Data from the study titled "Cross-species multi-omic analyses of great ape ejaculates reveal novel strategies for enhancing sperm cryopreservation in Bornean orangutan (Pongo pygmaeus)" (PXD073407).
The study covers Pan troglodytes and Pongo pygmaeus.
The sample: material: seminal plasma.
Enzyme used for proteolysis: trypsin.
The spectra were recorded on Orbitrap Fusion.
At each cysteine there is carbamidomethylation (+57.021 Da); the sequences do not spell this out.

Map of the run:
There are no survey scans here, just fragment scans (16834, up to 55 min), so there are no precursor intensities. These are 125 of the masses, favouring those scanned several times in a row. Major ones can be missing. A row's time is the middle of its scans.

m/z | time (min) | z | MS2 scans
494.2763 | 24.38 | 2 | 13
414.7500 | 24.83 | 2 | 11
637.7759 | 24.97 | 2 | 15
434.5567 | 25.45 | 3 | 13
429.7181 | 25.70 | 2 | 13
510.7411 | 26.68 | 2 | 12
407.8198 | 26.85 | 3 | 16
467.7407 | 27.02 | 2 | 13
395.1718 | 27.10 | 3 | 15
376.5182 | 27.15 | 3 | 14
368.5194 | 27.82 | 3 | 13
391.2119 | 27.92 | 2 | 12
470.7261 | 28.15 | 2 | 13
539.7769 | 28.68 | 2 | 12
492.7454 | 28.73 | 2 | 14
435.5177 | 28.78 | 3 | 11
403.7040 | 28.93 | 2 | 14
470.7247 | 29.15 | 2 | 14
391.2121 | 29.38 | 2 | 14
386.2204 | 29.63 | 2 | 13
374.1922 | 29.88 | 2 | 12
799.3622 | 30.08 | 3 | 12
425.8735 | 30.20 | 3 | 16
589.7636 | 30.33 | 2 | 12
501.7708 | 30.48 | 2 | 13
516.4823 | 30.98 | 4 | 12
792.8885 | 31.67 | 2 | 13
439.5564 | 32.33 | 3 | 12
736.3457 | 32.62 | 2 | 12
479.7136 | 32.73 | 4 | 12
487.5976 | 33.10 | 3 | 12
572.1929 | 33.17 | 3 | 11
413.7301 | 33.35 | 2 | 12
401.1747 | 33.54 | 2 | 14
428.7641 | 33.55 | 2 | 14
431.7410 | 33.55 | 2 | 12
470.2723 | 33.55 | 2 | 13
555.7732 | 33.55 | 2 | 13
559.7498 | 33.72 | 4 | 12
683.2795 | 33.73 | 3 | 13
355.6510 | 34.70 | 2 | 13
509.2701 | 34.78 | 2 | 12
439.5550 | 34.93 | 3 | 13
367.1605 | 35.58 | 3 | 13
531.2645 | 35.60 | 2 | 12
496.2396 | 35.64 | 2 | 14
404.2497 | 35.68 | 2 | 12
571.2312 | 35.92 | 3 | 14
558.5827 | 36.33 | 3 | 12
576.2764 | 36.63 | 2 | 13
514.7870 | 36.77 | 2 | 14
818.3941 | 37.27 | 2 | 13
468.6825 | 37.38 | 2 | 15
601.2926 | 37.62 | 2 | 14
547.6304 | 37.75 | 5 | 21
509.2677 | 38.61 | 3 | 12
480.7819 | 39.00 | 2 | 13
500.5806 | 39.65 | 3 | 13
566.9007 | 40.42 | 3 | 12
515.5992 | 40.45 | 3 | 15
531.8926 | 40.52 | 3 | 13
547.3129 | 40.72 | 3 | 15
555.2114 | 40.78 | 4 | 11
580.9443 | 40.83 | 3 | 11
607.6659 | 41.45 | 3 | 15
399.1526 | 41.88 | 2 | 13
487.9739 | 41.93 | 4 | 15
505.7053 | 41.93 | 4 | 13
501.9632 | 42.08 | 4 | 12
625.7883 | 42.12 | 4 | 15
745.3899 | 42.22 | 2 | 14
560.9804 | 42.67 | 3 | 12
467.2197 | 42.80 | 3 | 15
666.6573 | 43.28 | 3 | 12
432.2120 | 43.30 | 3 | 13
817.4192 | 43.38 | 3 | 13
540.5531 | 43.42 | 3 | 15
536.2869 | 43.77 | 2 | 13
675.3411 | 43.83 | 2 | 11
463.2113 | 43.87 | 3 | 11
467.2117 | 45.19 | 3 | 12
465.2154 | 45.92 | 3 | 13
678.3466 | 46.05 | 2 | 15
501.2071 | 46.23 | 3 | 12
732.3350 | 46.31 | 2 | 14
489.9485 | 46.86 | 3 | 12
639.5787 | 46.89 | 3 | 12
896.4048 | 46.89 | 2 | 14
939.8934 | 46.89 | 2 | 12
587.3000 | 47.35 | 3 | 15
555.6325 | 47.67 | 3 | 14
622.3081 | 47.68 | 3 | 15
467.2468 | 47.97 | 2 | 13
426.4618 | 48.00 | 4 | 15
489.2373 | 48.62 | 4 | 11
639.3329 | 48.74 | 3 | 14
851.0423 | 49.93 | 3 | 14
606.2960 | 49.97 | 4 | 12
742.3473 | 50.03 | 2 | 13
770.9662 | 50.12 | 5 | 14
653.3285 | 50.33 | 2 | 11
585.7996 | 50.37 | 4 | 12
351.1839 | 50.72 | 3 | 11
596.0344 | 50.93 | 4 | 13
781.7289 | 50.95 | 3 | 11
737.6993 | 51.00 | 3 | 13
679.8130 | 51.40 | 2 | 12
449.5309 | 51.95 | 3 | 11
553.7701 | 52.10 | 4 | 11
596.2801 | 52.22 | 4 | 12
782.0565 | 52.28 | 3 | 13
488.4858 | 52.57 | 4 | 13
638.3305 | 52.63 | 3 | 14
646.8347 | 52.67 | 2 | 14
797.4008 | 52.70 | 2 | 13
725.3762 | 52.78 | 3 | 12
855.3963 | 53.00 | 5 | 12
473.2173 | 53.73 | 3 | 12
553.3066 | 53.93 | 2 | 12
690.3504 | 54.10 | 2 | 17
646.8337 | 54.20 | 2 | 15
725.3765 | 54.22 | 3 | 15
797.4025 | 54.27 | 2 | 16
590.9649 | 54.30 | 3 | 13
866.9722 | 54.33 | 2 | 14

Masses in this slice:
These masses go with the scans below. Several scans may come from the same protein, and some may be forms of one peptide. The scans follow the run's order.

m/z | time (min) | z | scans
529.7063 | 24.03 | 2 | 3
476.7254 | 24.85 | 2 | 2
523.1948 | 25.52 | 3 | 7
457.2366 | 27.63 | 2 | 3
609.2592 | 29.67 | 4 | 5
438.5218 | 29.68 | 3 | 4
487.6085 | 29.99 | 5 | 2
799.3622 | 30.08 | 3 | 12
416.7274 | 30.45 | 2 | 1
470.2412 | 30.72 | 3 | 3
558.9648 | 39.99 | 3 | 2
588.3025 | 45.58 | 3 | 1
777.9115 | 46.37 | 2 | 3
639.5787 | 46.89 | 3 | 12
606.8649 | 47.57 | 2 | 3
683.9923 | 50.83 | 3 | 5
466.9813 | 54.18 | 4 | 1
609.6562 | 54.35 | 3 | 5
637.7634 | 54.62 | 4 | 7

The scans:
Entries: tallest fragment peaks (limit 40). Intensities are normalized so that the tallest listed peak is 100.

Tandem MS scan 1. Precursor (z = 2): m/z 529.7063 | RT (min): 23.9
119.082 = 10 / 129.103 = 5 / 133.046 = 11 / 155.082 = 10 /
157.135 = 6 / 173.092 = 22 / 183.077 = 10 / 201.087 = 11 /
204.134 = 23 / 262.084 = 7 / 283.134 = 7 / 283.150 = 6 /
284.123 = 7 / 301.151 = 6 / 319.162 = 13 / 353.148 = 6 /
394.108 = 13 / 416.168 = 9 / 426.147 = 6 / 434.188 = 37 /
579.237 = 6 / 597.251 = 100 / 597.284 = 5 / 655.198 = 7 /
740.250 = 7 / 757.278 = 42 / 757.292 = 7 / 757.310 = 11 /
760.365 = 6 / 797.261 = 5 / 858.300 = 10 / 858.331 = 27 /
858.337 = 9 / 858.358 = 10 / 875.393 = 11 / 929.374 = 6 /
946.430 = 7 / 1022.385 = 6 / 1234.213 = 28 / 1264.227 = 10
Ion assignments:
204.134	y2
319.162	y3
434.188	y4
597.251	y5
757.278	y6
858.331	y7
929.374	y8
201.087	b2
740.250	b6
129.103	y1-18
301.151	y3-18
579.237	y5-18
183.077	b2-18
284.123	b3-18
173.092	a2
262.084	internal TC
Proposed sequence: EATCYDDGK, probability 99%

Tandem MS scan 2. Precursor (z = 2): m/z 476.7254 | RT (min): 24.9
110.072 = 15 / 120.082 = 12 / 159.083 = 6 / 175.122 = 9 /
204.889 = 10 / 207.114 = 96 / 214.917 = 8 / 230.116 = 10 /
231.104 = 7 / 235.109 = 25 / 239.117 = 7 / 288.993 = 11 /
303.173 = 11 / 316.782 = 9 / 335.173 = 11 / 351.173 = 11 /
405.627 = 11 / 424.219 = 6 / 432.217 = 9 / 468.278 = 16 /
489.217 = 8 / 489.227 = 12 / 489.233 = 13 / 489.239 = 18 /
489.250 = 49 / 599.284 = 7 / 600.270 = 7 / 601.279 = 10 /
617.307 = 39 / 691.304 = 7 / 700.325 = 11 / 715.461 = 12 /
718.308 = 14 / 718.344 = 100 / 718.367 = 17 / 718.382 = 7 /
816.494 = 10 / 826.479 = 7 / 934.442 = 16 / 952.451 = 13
Ion assignments:
175.122	y1
303.173	y3
432.217	y4
489.239	y5
617.307	y6
718.344	y7
235.109	b2
599.284	y6-18
600.270	y6-17
700.325	y7-18
207.114	a2
120.082	immonium F
Proposed sequence: SFTQGEGAR, probability 99%

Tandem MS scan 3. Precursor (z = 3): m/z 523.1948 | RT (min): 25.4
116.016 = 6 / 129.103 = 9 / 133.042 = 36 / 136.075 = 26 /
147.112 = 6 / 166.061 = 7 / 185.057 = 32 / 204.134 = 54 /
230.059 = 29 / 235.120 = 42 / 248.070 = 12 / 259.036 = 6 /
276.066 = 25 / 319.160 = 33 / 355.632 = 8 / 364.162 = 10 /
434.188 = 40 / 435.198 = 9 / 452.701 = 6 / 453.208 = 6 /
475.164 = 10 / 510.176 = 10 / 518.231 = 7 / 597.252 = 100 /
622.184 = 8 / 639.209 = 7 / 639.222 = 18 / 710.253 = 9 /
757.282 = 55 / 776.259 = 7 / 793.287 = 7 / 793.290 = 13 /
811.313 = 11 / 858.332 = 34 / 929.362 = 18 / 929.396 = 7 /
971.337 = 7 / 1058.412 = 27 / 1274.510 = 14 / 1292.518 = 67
Against scan 1, this peptide measures about 509.16 Da heavier. Shared peaks include scan 1's y2, y3, y4, y5, y6, y7 and y8. Shifted by that mass: that scan's b2 to 710.253 (b6 here).
Ion assignments:
147.112	y1
204.134	y2
319.160	y3
434.188	y4
597.252	y5
757.282	y6
858.332	y7
929.362	y8
1058.412	y9
1292.518	y11
276.066	b2
510.176	b4
639.222	b5
710.253	b6
355.632	b6^2
811.313	b7
971.337	b8
129.103	y1-18
1274.510	y11-18
793.290	b7-18
133.042	a1
248.070	a2
235.120	internal PH
364.162	internal PHE
435.198	internal PHEA
136.075	immonium Y
Proposed sequence: CDPHEATCYDDGK, probability 99%

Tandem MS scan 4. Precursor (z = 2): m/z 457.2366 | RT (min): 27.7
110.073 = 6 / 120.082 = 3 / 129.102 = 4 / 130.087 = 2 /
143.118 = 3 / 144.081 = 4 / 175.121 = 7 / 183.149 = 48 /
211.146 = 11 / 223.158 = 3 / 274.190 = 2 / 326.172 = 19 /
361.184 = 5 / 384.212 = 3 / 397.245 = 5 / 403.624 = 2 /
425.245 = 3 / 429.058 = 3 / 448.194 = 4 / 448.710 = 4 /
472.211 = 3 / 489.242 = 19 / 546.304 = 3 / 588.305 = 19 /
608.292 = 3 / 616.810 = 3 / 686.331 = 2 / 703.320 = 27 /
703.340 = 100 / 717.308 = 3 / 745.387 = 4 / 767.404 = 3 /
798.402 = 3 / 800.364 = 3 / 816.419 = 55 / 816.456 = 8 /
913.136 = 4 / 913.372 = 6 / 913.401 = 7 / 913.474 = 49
Ion assignments:
175.121	y1
361.184	y3
489.242	y4
588.305	y5
703.340	y6
816.419	y7
211.146	b2
326.172	b3
425.245	b4
472.211	y4-17
798.402	y7-18
183.149	a2
397.245	a4
913.474	p
Proposed sequence: PLDVQADR, probability 99%

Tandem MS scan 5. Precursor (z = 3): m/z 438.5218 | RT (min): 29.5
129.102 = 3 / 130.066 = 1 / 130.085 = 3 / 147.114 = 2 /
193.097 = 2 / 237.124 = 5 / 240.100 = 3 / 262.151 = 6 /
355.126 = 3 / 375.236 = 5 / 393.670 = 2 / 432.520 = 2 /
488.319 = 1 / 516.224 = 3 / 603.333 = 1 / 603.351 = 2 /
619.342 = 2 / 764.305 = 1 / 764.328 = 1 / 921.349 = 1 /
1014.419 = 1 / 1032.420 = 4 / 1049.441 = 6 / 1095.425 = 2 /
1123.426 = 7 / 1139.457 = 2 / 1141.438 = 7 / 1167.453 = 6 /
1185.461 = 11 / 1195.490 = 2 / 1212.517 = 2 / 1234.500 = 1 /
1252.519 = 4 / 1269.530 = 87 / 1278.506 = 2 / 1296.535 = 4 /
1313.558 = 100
Ion assignments: none
Proposed sequence: no confident match

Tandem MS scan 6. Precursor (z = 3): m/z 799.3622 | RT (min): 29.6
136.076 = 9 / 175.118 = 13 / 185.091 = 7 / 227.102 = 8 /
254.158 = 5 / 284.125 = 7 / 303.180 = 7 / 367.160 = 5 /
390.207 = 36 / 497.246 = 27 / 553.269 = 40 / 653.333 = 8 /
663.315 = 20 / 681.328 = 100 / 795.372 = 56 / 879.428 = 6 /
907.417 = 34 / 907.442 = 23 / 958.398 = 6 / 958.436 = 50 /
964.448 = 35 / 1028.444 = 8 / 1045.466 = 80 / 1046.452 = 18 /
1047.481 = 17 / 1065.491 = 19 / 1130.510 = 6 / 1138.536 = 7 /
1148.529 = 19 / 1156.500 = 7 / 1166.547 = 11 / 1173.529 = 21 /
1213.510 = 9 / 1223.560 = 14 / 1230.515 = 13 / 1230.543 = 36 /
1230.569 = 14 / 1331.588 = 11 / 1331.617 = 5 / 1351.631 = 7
Ion assignments:
175.118	y1
303.180	y2
390.207	y3
553.269	y4
795.372	y6
958.436	y7
1045.466	y8
1173.529	y9
1230.543	y10
1331.588	y11
254.158	b2
497.246	b5
681.328	b7
907.417	b9
964.448	b10
1065.491	b11
1166.547	b12
1223.560	b13
1351.631	b14
1047.481	b20^2
1028.444	y8-17
1156.500	y9-17
1213.510	y10-17
663.315	b7-18
1148.529	b12-18
653.333	a7
879.428	a9
185.091	internal PS
227.102	internal EP
284.125	internal GEP
136.076	immonium Y
Proposed sequence: RPGGEPSPEGTTGQSYNQYSQR, probability 99%

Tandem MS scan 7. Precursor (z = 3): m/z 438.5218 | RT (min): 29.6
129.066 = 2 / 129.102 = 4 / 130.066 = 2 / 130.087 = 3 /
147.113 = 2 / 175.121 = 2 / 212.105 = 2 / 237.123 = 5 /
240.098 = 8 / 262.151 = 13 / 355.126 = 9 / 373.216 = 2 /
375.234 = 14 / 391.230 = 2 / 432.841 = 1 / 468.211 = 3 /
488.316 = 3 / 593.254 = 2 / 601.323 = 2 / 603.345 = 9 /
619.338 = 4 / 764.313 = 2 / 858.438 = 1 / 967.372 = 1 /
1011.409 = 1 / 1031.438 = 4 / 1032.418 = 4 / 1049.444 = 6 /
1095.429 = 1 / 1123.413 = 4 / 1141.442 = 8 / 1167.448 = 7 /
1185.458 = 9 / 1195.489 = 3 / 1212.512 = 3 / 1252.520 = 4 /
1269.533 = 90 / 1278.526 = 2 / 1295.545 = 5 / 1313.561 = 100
Ion assignments: none
Proposed sequence: no confident match

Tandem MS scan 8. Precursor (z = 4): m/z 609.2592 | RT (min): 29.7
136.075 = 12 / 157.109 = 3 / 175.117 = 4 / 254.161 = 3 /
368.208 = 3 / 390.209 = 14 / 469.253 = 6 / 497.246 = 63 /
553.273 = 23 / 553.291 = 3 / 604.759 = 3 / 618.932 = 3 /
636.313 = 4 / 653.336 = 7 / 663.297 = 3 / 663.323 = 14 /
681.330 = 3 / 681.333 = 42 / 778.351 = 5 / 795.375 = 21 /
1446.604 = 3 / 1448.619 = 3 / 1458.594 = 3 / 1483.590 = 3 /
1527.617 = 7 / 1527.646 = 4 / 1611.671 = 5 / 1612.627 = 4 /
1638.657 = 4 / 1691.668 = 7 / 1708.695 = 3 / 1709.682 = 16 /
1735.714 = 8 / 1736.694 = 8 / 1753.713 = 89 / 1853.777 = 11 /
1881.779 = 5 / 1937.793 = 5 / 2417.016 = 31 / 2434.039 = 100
Ion assignments:
175.117	y1
390.209	y3
553.273	y4
795.375	y6
1937.793	y17
254.161	b2
368.208	b4
497.246	b5
681.333	b7
1753.713	b17
1881.779	b18
157.109	y1-18
778.351	y6-17
1638.657	y14-18
663.323	b7-18
1458.594	b15-18
1735.714	b17-18
1736.694	b17-17
469.253	a5
653.336	a7
1853.777	a18
604.759	p-18^4
2434.039	p
136.075	immonium Y
Proposed sequence: RPGGEPSPEGTTGQSYNQYSQR with a calcium ion in place of two protons (+37.947 Da); the site is not settled, probability 40%; else something else, probability 60%

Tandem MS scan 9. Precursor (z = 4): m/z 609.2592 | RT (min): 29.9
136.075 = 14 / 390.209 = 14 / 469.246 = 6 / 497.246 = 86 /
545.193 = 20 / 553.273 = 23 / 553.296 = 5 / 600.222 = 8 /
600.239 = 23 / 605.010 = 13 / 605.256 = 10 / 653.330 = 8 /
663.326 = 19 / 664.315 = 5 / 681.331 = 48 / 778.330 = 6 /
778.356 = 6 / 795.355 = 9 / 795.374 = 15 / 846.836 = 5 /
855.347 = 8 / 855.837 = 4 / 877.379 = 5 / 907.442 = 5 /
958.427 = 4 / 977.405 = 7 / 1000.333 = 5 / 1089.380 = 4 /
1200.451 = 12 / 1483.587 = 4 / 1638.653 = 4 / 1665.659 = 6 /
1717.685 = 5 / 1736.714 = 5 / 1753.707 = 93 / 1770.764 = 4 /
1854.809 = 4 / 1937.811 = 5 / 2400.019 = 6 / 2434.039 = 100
Ion assignments:
390.209	y3
553.273	y4
795.374	y6
958.427	y7
1937.811	y17
497.246	b5
681.331	b7
1753.707	b17
1638.653	y14-18
663.326	b7-18
605.010	p-17^4
2434.039	p
136.075	immonium Y
605.256	p-17^4+i
Proposed sequence: RPGGEPSPEGTTGQSYNQYSQR + a potassium ion in place of a proton (+37.956 Da) (site open), probability 40%; else something else, probability 60%

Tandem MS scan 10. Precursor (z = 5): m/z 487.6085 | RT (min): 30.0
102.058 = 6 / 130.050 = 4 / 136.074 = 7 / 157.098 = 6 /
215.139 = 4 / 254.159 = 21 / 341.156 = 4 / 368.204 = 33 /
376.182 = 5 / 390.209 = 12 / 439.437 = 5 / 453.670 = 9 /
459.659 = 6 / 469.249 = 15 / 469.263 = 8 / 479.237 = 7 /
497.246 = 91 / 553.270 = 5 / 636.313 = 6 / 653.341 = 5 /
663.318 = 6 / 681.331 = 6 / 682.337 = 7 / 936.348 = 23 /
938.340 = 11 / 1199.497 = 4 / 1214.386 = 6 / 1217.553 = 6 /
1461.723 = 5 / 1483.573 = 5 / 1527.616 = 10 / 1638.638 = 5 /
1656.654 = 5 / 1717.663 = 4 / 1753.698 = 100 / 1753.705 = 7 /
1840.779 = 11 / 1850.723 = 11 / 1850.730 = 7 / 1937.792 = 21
Ion assignments:
390.209	y3
553.270	y4
1656.654	y14
1937.792	y17
254.159	b2
368.204	b4
497.246	b5
681.331	b7
1753.705	b17
1638.638	y14-18
479.237	b5-18
663.318	b7-18
469.249	a5
136.074	immonium Y
Proposed sequence: RPGGEPSPEGTTGQSYNQYSQR, carrying a potassium ion in place of a proton (+37.956 Da) at an undetermined site, probability 40%; else something else, probability 60%

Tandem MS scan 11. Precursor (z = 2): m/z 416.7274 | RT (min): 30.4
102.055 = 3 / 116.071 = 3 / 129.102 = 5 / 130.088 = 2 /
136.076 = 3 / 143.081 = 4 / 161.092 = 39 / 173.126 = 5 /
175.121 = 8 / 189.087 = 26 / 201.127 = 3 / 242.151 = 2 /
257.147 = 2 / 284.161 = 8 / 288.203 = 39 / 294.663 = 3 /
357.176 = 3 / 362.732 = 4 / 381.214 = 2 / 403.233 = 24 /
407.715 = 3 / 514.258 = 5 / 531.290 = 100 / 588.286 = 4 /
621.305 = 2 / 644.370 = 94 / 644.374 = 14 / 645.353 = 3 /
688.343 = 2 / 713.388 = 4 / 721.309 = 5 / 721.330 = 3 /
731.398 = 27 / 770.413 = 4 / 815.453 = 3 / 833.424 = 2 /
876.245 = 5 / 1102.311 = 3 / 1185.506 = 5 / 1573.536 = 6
Ion assignments:
175.121	y1
288.203	y2
403.233	y3
531.290	y4
644.374	y5
731.398	y6
189.087	b2
514.258	y4-17
257.147	y4-18^2
713.388	y6-18
284.161	b3-18
161.092	a2
242.151	internal IQ
357.176	internal IQD
Proposed sequence: TSIQDLR, probability 99%

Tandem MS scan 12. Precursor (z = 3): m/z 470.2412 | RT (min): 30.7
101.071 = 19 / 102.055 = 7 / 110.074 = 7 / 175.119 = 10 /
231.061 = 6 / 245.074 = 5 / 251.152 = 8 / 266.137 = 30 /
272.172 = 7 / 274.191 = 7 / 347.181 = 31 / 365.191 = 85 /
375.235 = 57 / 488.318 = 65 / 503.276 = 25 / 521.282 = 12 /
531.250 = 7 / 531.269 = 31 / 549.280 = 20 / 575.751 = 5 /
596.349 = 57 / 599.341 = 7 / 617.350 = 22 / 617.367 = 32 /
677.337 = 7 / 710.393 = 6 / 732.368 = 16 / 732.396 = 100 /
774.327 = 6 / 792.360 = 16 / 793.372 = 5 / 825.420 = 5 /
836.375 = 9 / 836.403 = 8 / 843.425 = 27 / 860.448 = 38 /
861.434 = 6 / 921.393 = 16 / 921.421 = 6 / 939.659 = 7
Ion assignments:
175.119	y1
274.191	y2
375.235	y3
488.318	y4
617.367	y5
732.396	y6
860.448	y7
251.152	b2
365.191	b3
549.280	b5
677.337	b6
792.360	b7
921.393	b8
599.341	y5-18
843.425	y7-17
347.181	b3-18
531.269	b5-18
266.137	b5-18^2
521.282	a5
245.074	internal DE
101.071	immonium Q
102.055	immonium E
110.074	immonium H
Proposed sequence: HINPSQDELTVR, probability 99%

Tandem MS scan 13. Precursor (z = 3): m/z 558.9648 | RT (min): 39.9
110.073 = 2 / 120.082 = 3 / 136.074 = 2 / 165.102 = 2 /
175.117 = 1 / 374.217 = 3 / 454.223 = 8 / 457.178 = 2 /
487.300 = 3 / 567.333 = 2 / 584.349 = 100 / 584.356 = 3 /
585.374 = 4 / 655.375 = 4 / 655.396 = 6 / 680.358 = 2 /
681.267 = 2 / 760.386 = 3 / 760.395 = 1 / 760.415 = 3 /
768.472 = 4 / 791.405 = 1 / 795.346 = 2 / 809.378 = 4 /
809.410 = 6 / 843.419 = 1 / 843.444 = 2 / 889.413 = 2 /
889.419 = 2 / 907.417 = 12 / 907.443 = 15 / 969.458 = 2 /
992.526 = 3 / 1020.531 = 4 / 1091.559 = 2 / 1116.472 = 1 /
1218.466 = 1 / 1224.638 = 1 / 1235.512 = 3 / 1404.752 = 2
Ion assignments:
175.117	y1
374.217	y3
487.300	y4
584.349	y5
655.396	y6
768.472	y7
1224.638	y11
760.395	b7
907.443	b8
454.223	b8^2
1020.531	b9
1091.559	b10
567.333	y5-17
843.444	b8-64
889.419	b8-18
992.526	a9
457.178	internal PPDM(ox)
110.073	immonium H
Proposed sequence: LLHSPPDM(ox)LAPLAQR, probability 99%

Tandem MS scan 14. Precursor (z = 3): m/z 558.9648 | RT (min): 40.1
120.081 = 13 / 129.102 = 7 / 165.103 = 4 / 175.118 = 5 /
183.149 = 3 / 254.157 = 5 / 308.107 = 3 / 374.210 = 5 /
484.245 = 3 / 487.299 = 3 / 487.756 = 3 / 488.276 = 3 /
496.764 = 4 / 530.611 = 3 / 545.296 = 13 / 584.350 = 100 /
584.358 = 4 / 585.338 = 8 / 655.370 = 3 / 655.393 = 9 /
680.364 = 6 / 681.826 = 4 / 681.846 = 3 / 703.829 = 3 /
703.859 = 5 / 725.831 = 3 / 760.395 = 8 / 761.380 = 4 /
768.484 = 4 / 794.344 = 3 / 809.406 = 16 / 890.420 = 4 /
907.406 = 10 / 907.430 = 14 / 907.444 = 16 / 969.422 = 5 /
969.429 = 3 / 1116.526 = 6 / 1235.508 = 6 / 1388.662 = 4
The same precursor as scan 13 and at about the same time. Recurring here: scan 13's b7, b8, y1, y3, y4, y5, y6 and y7.
Ion assignments:
175.118	y1
374.210	y3
487.299	y4
584.350	y5
655.393	y6
768.484	y7
760.395	b7
907.430	b8
Proposed sequence: LLHSPPDM(ox)LAPLAQR, probability 99%

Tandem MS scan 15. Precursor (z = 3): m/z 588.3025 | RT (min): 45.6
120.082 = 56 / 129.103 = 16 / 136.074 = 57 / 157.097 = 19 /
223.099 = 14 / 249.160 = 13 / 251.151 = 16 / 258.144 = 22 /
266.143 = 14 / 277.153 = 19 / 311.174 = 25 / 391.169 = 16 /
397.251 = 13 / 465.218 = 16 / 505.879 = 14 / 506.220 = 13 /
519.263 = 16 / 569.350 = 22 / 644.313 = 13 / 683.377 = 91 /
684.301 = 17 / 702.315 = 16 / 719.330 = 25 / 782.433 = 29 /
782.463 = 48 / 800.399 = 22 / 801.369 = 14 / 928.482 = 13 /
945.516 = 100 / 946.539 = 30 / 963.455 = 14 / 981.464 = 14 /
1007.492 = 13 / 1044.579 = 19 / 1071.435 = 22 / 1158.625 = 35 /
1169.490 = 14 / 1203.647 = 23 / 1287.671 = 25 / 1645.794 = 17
Ion assignments:
397.251	y3
569.350	y5
683.377	y6
782.463	y7
945.516	y8
1044.579	y9
1158.625	y10
1287.671	y11
157.097	b2
258.144	b3
719.330	b7
981.464	b9
928.482	y8-17
311.174	b4-18
702.315	b7-17
800.399	b8-18
801.369	b8-17
963.455	b9-18
129.103	a2
251.151	internal HL
506.220	internal ENVY
120.082	immonium F
136.074	immonium Y
Proposed sequence: VGTAFENVYVNTAHLK, probability 75%; else something else, probability 25%

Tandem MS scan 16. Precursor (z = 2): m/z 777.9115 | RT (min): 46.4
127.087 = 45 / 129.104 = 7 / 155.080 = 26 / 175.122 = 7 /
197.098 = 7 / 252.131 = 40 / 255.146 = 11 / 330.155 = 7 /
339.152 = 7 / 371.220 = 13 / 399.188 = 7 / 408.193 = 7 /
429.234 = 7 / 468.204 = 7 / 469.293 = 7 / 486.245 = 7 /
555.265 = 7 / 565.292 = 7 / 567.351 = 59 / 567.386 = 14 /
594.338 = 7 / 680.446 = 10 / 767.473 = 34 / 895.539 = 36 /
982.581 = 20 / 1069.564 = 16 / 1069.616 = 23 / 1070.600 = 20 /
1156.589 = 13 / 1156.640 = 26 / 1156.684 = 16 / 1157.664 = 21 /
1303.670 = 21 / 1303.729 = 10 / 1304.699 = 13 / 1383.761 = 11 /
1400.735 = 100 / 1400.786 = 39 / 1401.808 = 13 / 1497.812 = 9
Ion assignments:
175.122	y1
567.351	y5
680.446	y6
767.473	y7
895.539	y8
982.581	y9
1069.616	y10
1156.640	y11
1400.735	y13
1497.812	y14
155.080	b2
252.131	b3
255.146	y2-17
555.265	b6-18
127.087	a2
Proposed sequence: GPPFSSSQSIPVVPR, probability 99%

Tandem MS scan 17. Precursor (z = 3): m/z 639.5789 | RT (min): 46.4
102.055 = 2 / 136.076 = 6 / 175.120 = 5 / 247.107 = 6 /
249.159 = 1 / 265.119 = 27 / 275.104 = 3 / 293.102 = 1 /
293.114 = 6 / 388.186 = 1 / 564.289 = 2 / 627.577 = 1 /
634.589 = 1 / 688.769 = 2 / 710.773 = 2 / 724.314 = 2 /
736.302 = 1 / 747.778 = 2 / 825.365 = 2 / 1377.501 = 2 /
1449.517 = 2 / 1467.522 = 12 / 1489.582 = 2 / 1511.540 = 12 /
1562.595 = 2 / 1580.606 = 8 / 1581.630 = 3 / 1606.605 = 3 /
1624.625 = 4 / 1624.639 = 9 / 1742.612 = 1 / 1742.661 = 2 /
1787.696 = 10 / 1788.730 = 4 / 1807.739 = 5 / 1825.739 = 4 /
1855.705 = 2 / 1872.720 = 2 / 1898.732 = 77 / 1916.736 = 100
Ion assignments: none
Proposed sequence: none found

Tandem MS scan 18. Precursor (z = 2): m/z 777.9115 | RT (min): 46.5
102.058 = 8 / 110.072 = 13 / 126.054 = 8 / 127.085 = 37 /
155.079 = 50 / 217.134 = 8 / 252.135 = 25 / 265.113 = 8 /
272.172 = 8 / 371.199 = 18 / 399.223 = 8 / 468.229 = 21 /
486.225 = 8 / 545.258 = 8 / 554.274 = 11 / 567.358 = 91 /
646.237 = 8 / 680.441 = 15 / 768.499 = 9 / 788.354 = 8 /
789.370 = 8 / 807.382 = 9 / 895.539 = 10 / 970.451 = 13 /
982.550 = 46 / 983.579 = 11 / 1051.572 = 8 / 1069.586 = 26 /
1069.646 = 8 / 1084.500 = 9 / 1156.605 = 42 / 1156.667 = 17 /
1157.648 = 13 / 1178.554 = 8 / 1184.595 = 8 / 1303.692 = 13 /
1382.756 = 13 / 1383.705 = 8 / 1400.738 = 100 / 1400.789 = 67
Same precursor as scan 16 and at about the same time. Recurring here: that scan's b2, b3, y5, y6, y8 and y13.
Ion assignments:
272.172	y2
567.358	y5
680.441	y6
895.539	y8
982.550	y9
1069.586	y10
1156.605	y11
1303.692	y12
1400.738	y13
155.079	b2
252.135	b3
486.225	b5
788.354	b8
1184.595	b12
1051.572	y10-18
1382.756	y13-18
1383.705	y13-17
468.229	b5-18
970.451	b10-18
127.085	a2
Proposed sequence: GPPFSSSQSIPVVPR, probability 99%

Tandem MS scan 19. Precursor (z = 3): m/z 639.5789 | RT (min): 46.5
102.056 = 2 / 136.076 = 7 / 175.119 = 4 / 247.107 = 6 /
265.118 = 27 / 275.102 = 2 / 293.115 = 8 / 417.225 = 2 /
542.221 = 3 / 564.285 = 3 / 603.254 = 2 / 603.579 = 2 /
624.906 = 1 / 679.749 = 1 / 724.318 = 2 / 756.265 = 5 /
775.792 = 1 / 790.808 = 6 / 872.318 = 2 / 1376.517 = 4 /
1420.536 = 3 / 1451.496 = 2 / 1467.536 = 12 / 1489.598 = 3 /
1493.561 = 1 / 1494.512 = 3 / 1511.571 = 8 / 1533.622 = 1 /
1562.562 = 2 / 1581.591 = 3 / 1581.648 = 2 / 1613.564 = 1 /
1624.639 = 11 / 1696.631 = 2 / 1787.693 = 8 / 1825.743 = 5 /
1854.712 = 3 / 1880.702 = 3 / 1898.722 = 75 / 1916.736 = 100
Ion assignments: none
Proposed sequence: not identified

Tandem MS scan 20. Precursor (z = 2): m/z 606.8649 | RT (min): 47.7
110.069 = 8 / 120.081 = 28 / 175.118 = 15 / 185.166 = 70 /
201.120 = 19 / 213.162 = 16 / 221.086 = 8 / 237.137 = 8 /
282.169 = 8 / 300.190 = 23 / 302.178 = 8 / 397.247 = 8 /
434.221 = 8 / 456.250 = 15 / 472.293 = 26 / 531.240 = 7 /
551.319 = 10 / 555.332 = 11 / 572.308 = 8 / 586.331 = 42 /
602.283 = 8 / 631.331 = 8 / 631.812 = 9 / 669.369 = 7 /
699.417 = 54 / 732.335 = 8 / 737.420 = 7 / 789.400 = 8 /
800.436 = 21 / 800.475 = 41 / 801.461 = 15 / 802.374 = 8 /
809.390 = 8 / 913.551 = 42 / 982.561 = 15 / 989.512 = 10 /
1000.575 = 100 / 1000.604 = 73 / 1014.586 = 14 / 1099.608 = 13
Ion assignments:
175.118	y1
472.293	y4
586.331	y5
699.417	y6
800.475	y7
913.551	y8
1000.575	y9
213.162	b2
300.190	b3
982.561	y9-18
185.166	a2
Proposed sequence: LVSLTLNPVTR, probability 99%

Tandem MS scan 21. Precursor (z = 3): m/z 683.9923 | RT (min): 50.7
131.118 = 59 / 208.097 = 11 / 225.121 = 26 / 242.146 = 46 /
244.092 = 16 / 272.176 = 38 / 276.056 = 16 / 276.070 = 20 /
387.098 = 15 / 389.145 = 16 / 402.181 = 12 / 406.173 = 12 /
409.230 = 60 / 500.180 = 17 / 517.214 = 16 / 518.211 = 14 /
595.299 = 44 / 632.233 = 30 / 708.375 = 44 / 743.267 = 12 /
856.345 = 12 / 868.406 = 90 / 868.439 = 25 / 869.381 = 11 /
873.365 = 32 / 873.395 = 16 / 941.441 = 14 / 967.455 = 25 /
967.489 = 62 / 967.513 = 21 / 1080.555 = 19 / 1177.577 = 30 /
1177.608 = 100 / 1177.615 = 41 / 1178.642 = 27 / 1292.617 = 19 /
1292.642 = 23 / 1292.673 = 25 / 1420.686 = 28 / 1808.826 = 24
Ion assignments:
272.176	y2
409.230	y3
595.299	y5
708.375	y6
868.406	y7
967.489	y8
1080.555	y9
1177.615	y10
1292.642	y11
1420.686	y12
1808.826	y15
242.146	b2
402.181	b3
517.214	b4
873.365	b7
225.121	b2-17
500.180	b4-17
856.345	b7-17
244.092	internal QD
389.145	internal CDL
Proposed sequence: LQCDLQDPIVCLADHPR, probability 99%

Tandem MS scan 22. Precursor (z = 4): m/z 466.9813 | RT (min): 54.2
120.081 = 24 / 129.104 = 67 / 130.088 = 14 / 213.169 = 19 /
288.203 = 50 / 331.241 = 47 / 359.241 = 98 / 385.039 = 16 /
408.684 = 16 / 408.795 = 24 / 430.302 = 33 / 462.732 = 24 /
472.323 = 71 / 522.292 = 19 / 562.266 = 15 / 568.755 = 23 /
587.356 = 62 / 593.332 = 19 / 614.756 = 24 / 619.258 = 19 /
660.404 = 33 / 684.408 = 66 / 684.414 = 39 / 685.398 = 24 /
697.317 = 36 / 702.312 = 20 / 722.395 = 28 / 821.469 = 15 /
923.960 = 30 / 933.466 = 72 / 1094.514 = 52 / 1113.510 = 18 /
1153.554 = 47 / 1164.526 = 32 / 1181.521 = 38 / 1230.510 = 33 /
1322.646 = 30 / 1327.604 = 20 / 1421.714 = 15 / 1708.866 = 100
Ion assignments: none
Proposed sequence: no peptide assigned

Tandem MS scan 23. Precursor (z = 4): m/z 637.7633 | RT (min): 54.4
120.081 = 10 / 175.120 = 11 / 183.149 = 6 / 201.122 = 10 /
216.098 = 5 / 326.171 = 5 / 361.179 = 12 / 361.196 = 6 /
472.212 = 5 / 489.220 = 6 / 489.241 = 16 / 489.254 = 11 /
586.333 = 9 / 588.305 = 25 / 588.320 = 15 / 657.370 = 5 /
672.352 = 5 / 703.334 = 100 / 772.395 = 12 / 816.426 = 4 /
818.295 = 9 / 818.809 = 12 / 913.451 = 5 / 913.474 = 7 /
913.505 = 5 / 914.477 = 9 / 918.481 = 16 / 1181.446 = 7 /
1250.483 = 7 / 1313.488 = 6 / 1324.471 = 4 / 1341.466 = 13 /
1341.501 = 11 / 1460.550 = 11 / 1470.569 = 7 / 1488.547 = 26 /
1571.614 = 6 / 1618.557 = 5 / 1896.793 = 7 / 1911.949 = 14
Against scan 4, the neutral mass is about 1634.57 Da heavier. Recurring here: that scan's y1, y3, y4, y5, y6 and y7.
Ion assignments:
175.120	y1
361.179	y3
489.241	y4
588.305	y5
703.334	y6
816.426	y7
913.474	y8
216.098	b2
1181.446	b10
1341.501	b11
1488.547	b12
472.212	y4-17
1324.471	b11-17
1470.569	b12-18
1618.557	b13-17
1313.488	a11
1460.550	a12
326.171	internal PLD
120.081	immonium F
Proposed sequence: TNTNVNCPIECFM(ox)PLDVQADR plus a calcium ion in place of two protons (+37.947 Da), site not determined, probability 90%

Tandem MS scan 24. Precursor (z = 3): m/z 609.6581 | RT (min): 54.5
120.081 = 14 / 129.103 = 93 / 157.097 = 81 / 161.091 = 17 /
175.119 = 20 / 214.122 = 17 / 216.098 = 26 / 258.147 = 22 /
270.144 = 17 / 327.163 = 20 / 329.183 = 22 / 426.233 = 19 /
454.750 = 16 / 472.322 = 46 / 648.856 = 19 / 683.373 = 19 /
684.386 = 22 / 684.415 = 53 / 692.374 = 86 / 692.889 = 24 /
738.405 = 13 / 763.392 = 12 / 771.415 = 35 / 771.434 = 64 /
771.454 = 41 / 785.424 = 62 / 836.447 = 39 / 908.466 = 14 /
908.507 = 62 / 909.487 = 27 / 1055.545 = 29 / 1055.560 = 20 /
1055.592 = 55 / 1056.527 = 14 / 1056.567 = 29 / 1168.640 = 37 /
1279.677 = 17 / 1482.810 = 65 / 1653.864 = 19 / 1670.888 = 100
Ion assignments:
175.119	y1
472.322	y4
684.415	y6
771.434	y7
908.507	y8
454.750	y8^2
1055.560	y9
1168.640	y10
648.856	y11^2
692.374	y12^2
1482.810	y13
785.424	y14^2
1670.888	y15
157.097	b2
258.147	b3
1056.567	b10
1279.677	y11-17
683.373	y12-18^2
1653.864	y15-17
327.163	b4-18
426.233	b5-18
129.103	a2
216.098	internal SQ
329.183	internal SQI
120.081	immonium F
Proposed sequence: GVTSVSQIFHSPDLAIR, probability 99%

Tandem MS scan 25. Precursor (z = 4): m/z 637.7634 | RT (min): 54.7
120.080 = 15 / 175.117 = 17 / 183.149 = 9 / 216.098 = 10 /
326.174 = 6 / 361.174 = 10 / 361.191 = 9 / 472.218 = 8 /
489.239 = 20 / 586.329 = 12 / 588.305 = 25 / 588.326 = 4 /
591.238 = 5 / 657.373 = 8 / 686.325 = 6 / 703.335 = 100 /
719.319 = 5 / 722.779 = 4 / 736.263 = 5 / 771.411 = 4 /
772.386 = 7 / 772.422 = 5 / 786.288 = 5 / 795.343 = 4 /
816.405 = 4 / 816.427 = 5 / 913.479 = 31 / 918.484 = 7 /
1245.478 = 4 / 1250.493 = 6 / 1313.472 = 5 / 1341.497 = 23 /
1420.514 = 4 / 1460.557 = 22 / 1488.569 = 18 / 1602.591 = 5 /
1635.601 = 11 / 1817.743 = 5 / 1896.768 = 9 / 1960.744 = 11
Ion assignments:
175.117	y1
489.239	y4
588.305	y5
703.335	y6
816.427	y7
913.479	y8
216.098	b2
1341.497	b11
1488.569	b12
1635.601	b13
1960.744	b16
472.218	y4-17
1460.557	a12
120.080	immonium F
Proposed sequence: TNTNVNCPIECFM(ox)PLDVQADR and a calcium ion in place of two protons (+37.947 Da), position not fixed by the fragments, probability 40%; else something else, probability 60%

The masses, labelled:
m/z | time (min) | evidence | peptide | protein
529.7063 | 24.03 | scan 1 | EATCYDDGK | FN1
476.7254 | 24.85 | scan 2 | SFTQGEGAR | MATN2
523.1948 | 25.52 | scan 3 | CDPHEATCYDDGK | FN1
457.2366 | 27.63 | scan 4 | PLDVQADR | FN1
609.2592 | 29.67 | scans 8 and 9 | RPGGEPSPEGTTGQSYNQYSQR and a calcium ion in place of two protons (+37.947 Da), position not fixed by the fragments (only a guess) | FN1, if the peptide is right
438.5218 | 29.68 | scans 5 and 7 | unknown | -
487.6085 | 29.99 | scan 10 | RPGGEPSPEGTTGQSYNQYSQR plus a potassium ion in place of a proton (+37.956 Da), site not determined (only a guess) | FN1, if the peptide is right
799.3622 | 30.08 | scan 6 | RPGGEPSPEGTTGQSYNQYSQR | FN1
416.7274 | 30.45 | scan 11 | TSIQDLR | ADGRG2
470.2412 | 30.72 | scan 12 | HINPSQDELTVR | ADGRG2
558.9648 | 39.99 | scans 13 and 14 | LLHSPPDM(ox)LAPLAQR | ADGRG2
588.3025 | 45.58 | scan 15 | VGTAFENVYVNTAHLK (uncertain) | -
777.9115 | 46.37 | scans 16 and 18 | GPPFSSSQSIPVVPR | ADGRG2
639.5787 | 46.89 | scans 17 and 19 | unknown | -
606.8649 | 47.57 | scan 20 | LVSLTLNPVTR | PIGR
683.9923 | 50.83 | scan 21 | LQCDLQDPIVCLADHPR | ADGRG2
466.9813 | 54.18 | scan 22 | unknown | -
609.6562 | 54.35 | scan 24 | GVTSVSQIFHSPDLAIR | SERPING1
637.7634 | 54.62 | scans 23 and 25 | TNTNVNCPIECFM(ox)PLDVQADR plus a calcium ion in place of two protons (+37.947 Da), site not determined | FN1

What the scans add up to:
- Scans 1, 3, 4, 6 and 23: 5 peptides of Fibronectin (FN1, A0A6D2WFV4). These scans cover residues 2379-2391, 2426-2447 and 2452-2472 of its 2477 residues. Scans 8, 9, 10 and 25 may belong here too.
- Scans 11, 12, 13, 14, 16, 18 and 21: 5 peptides of Adhesion G-protein coupled receptor G2 (ADGRG2, K7DJU8). These scans cover residues 235-266, 408-422, 558-569 and 827-833 of its 1017 residues.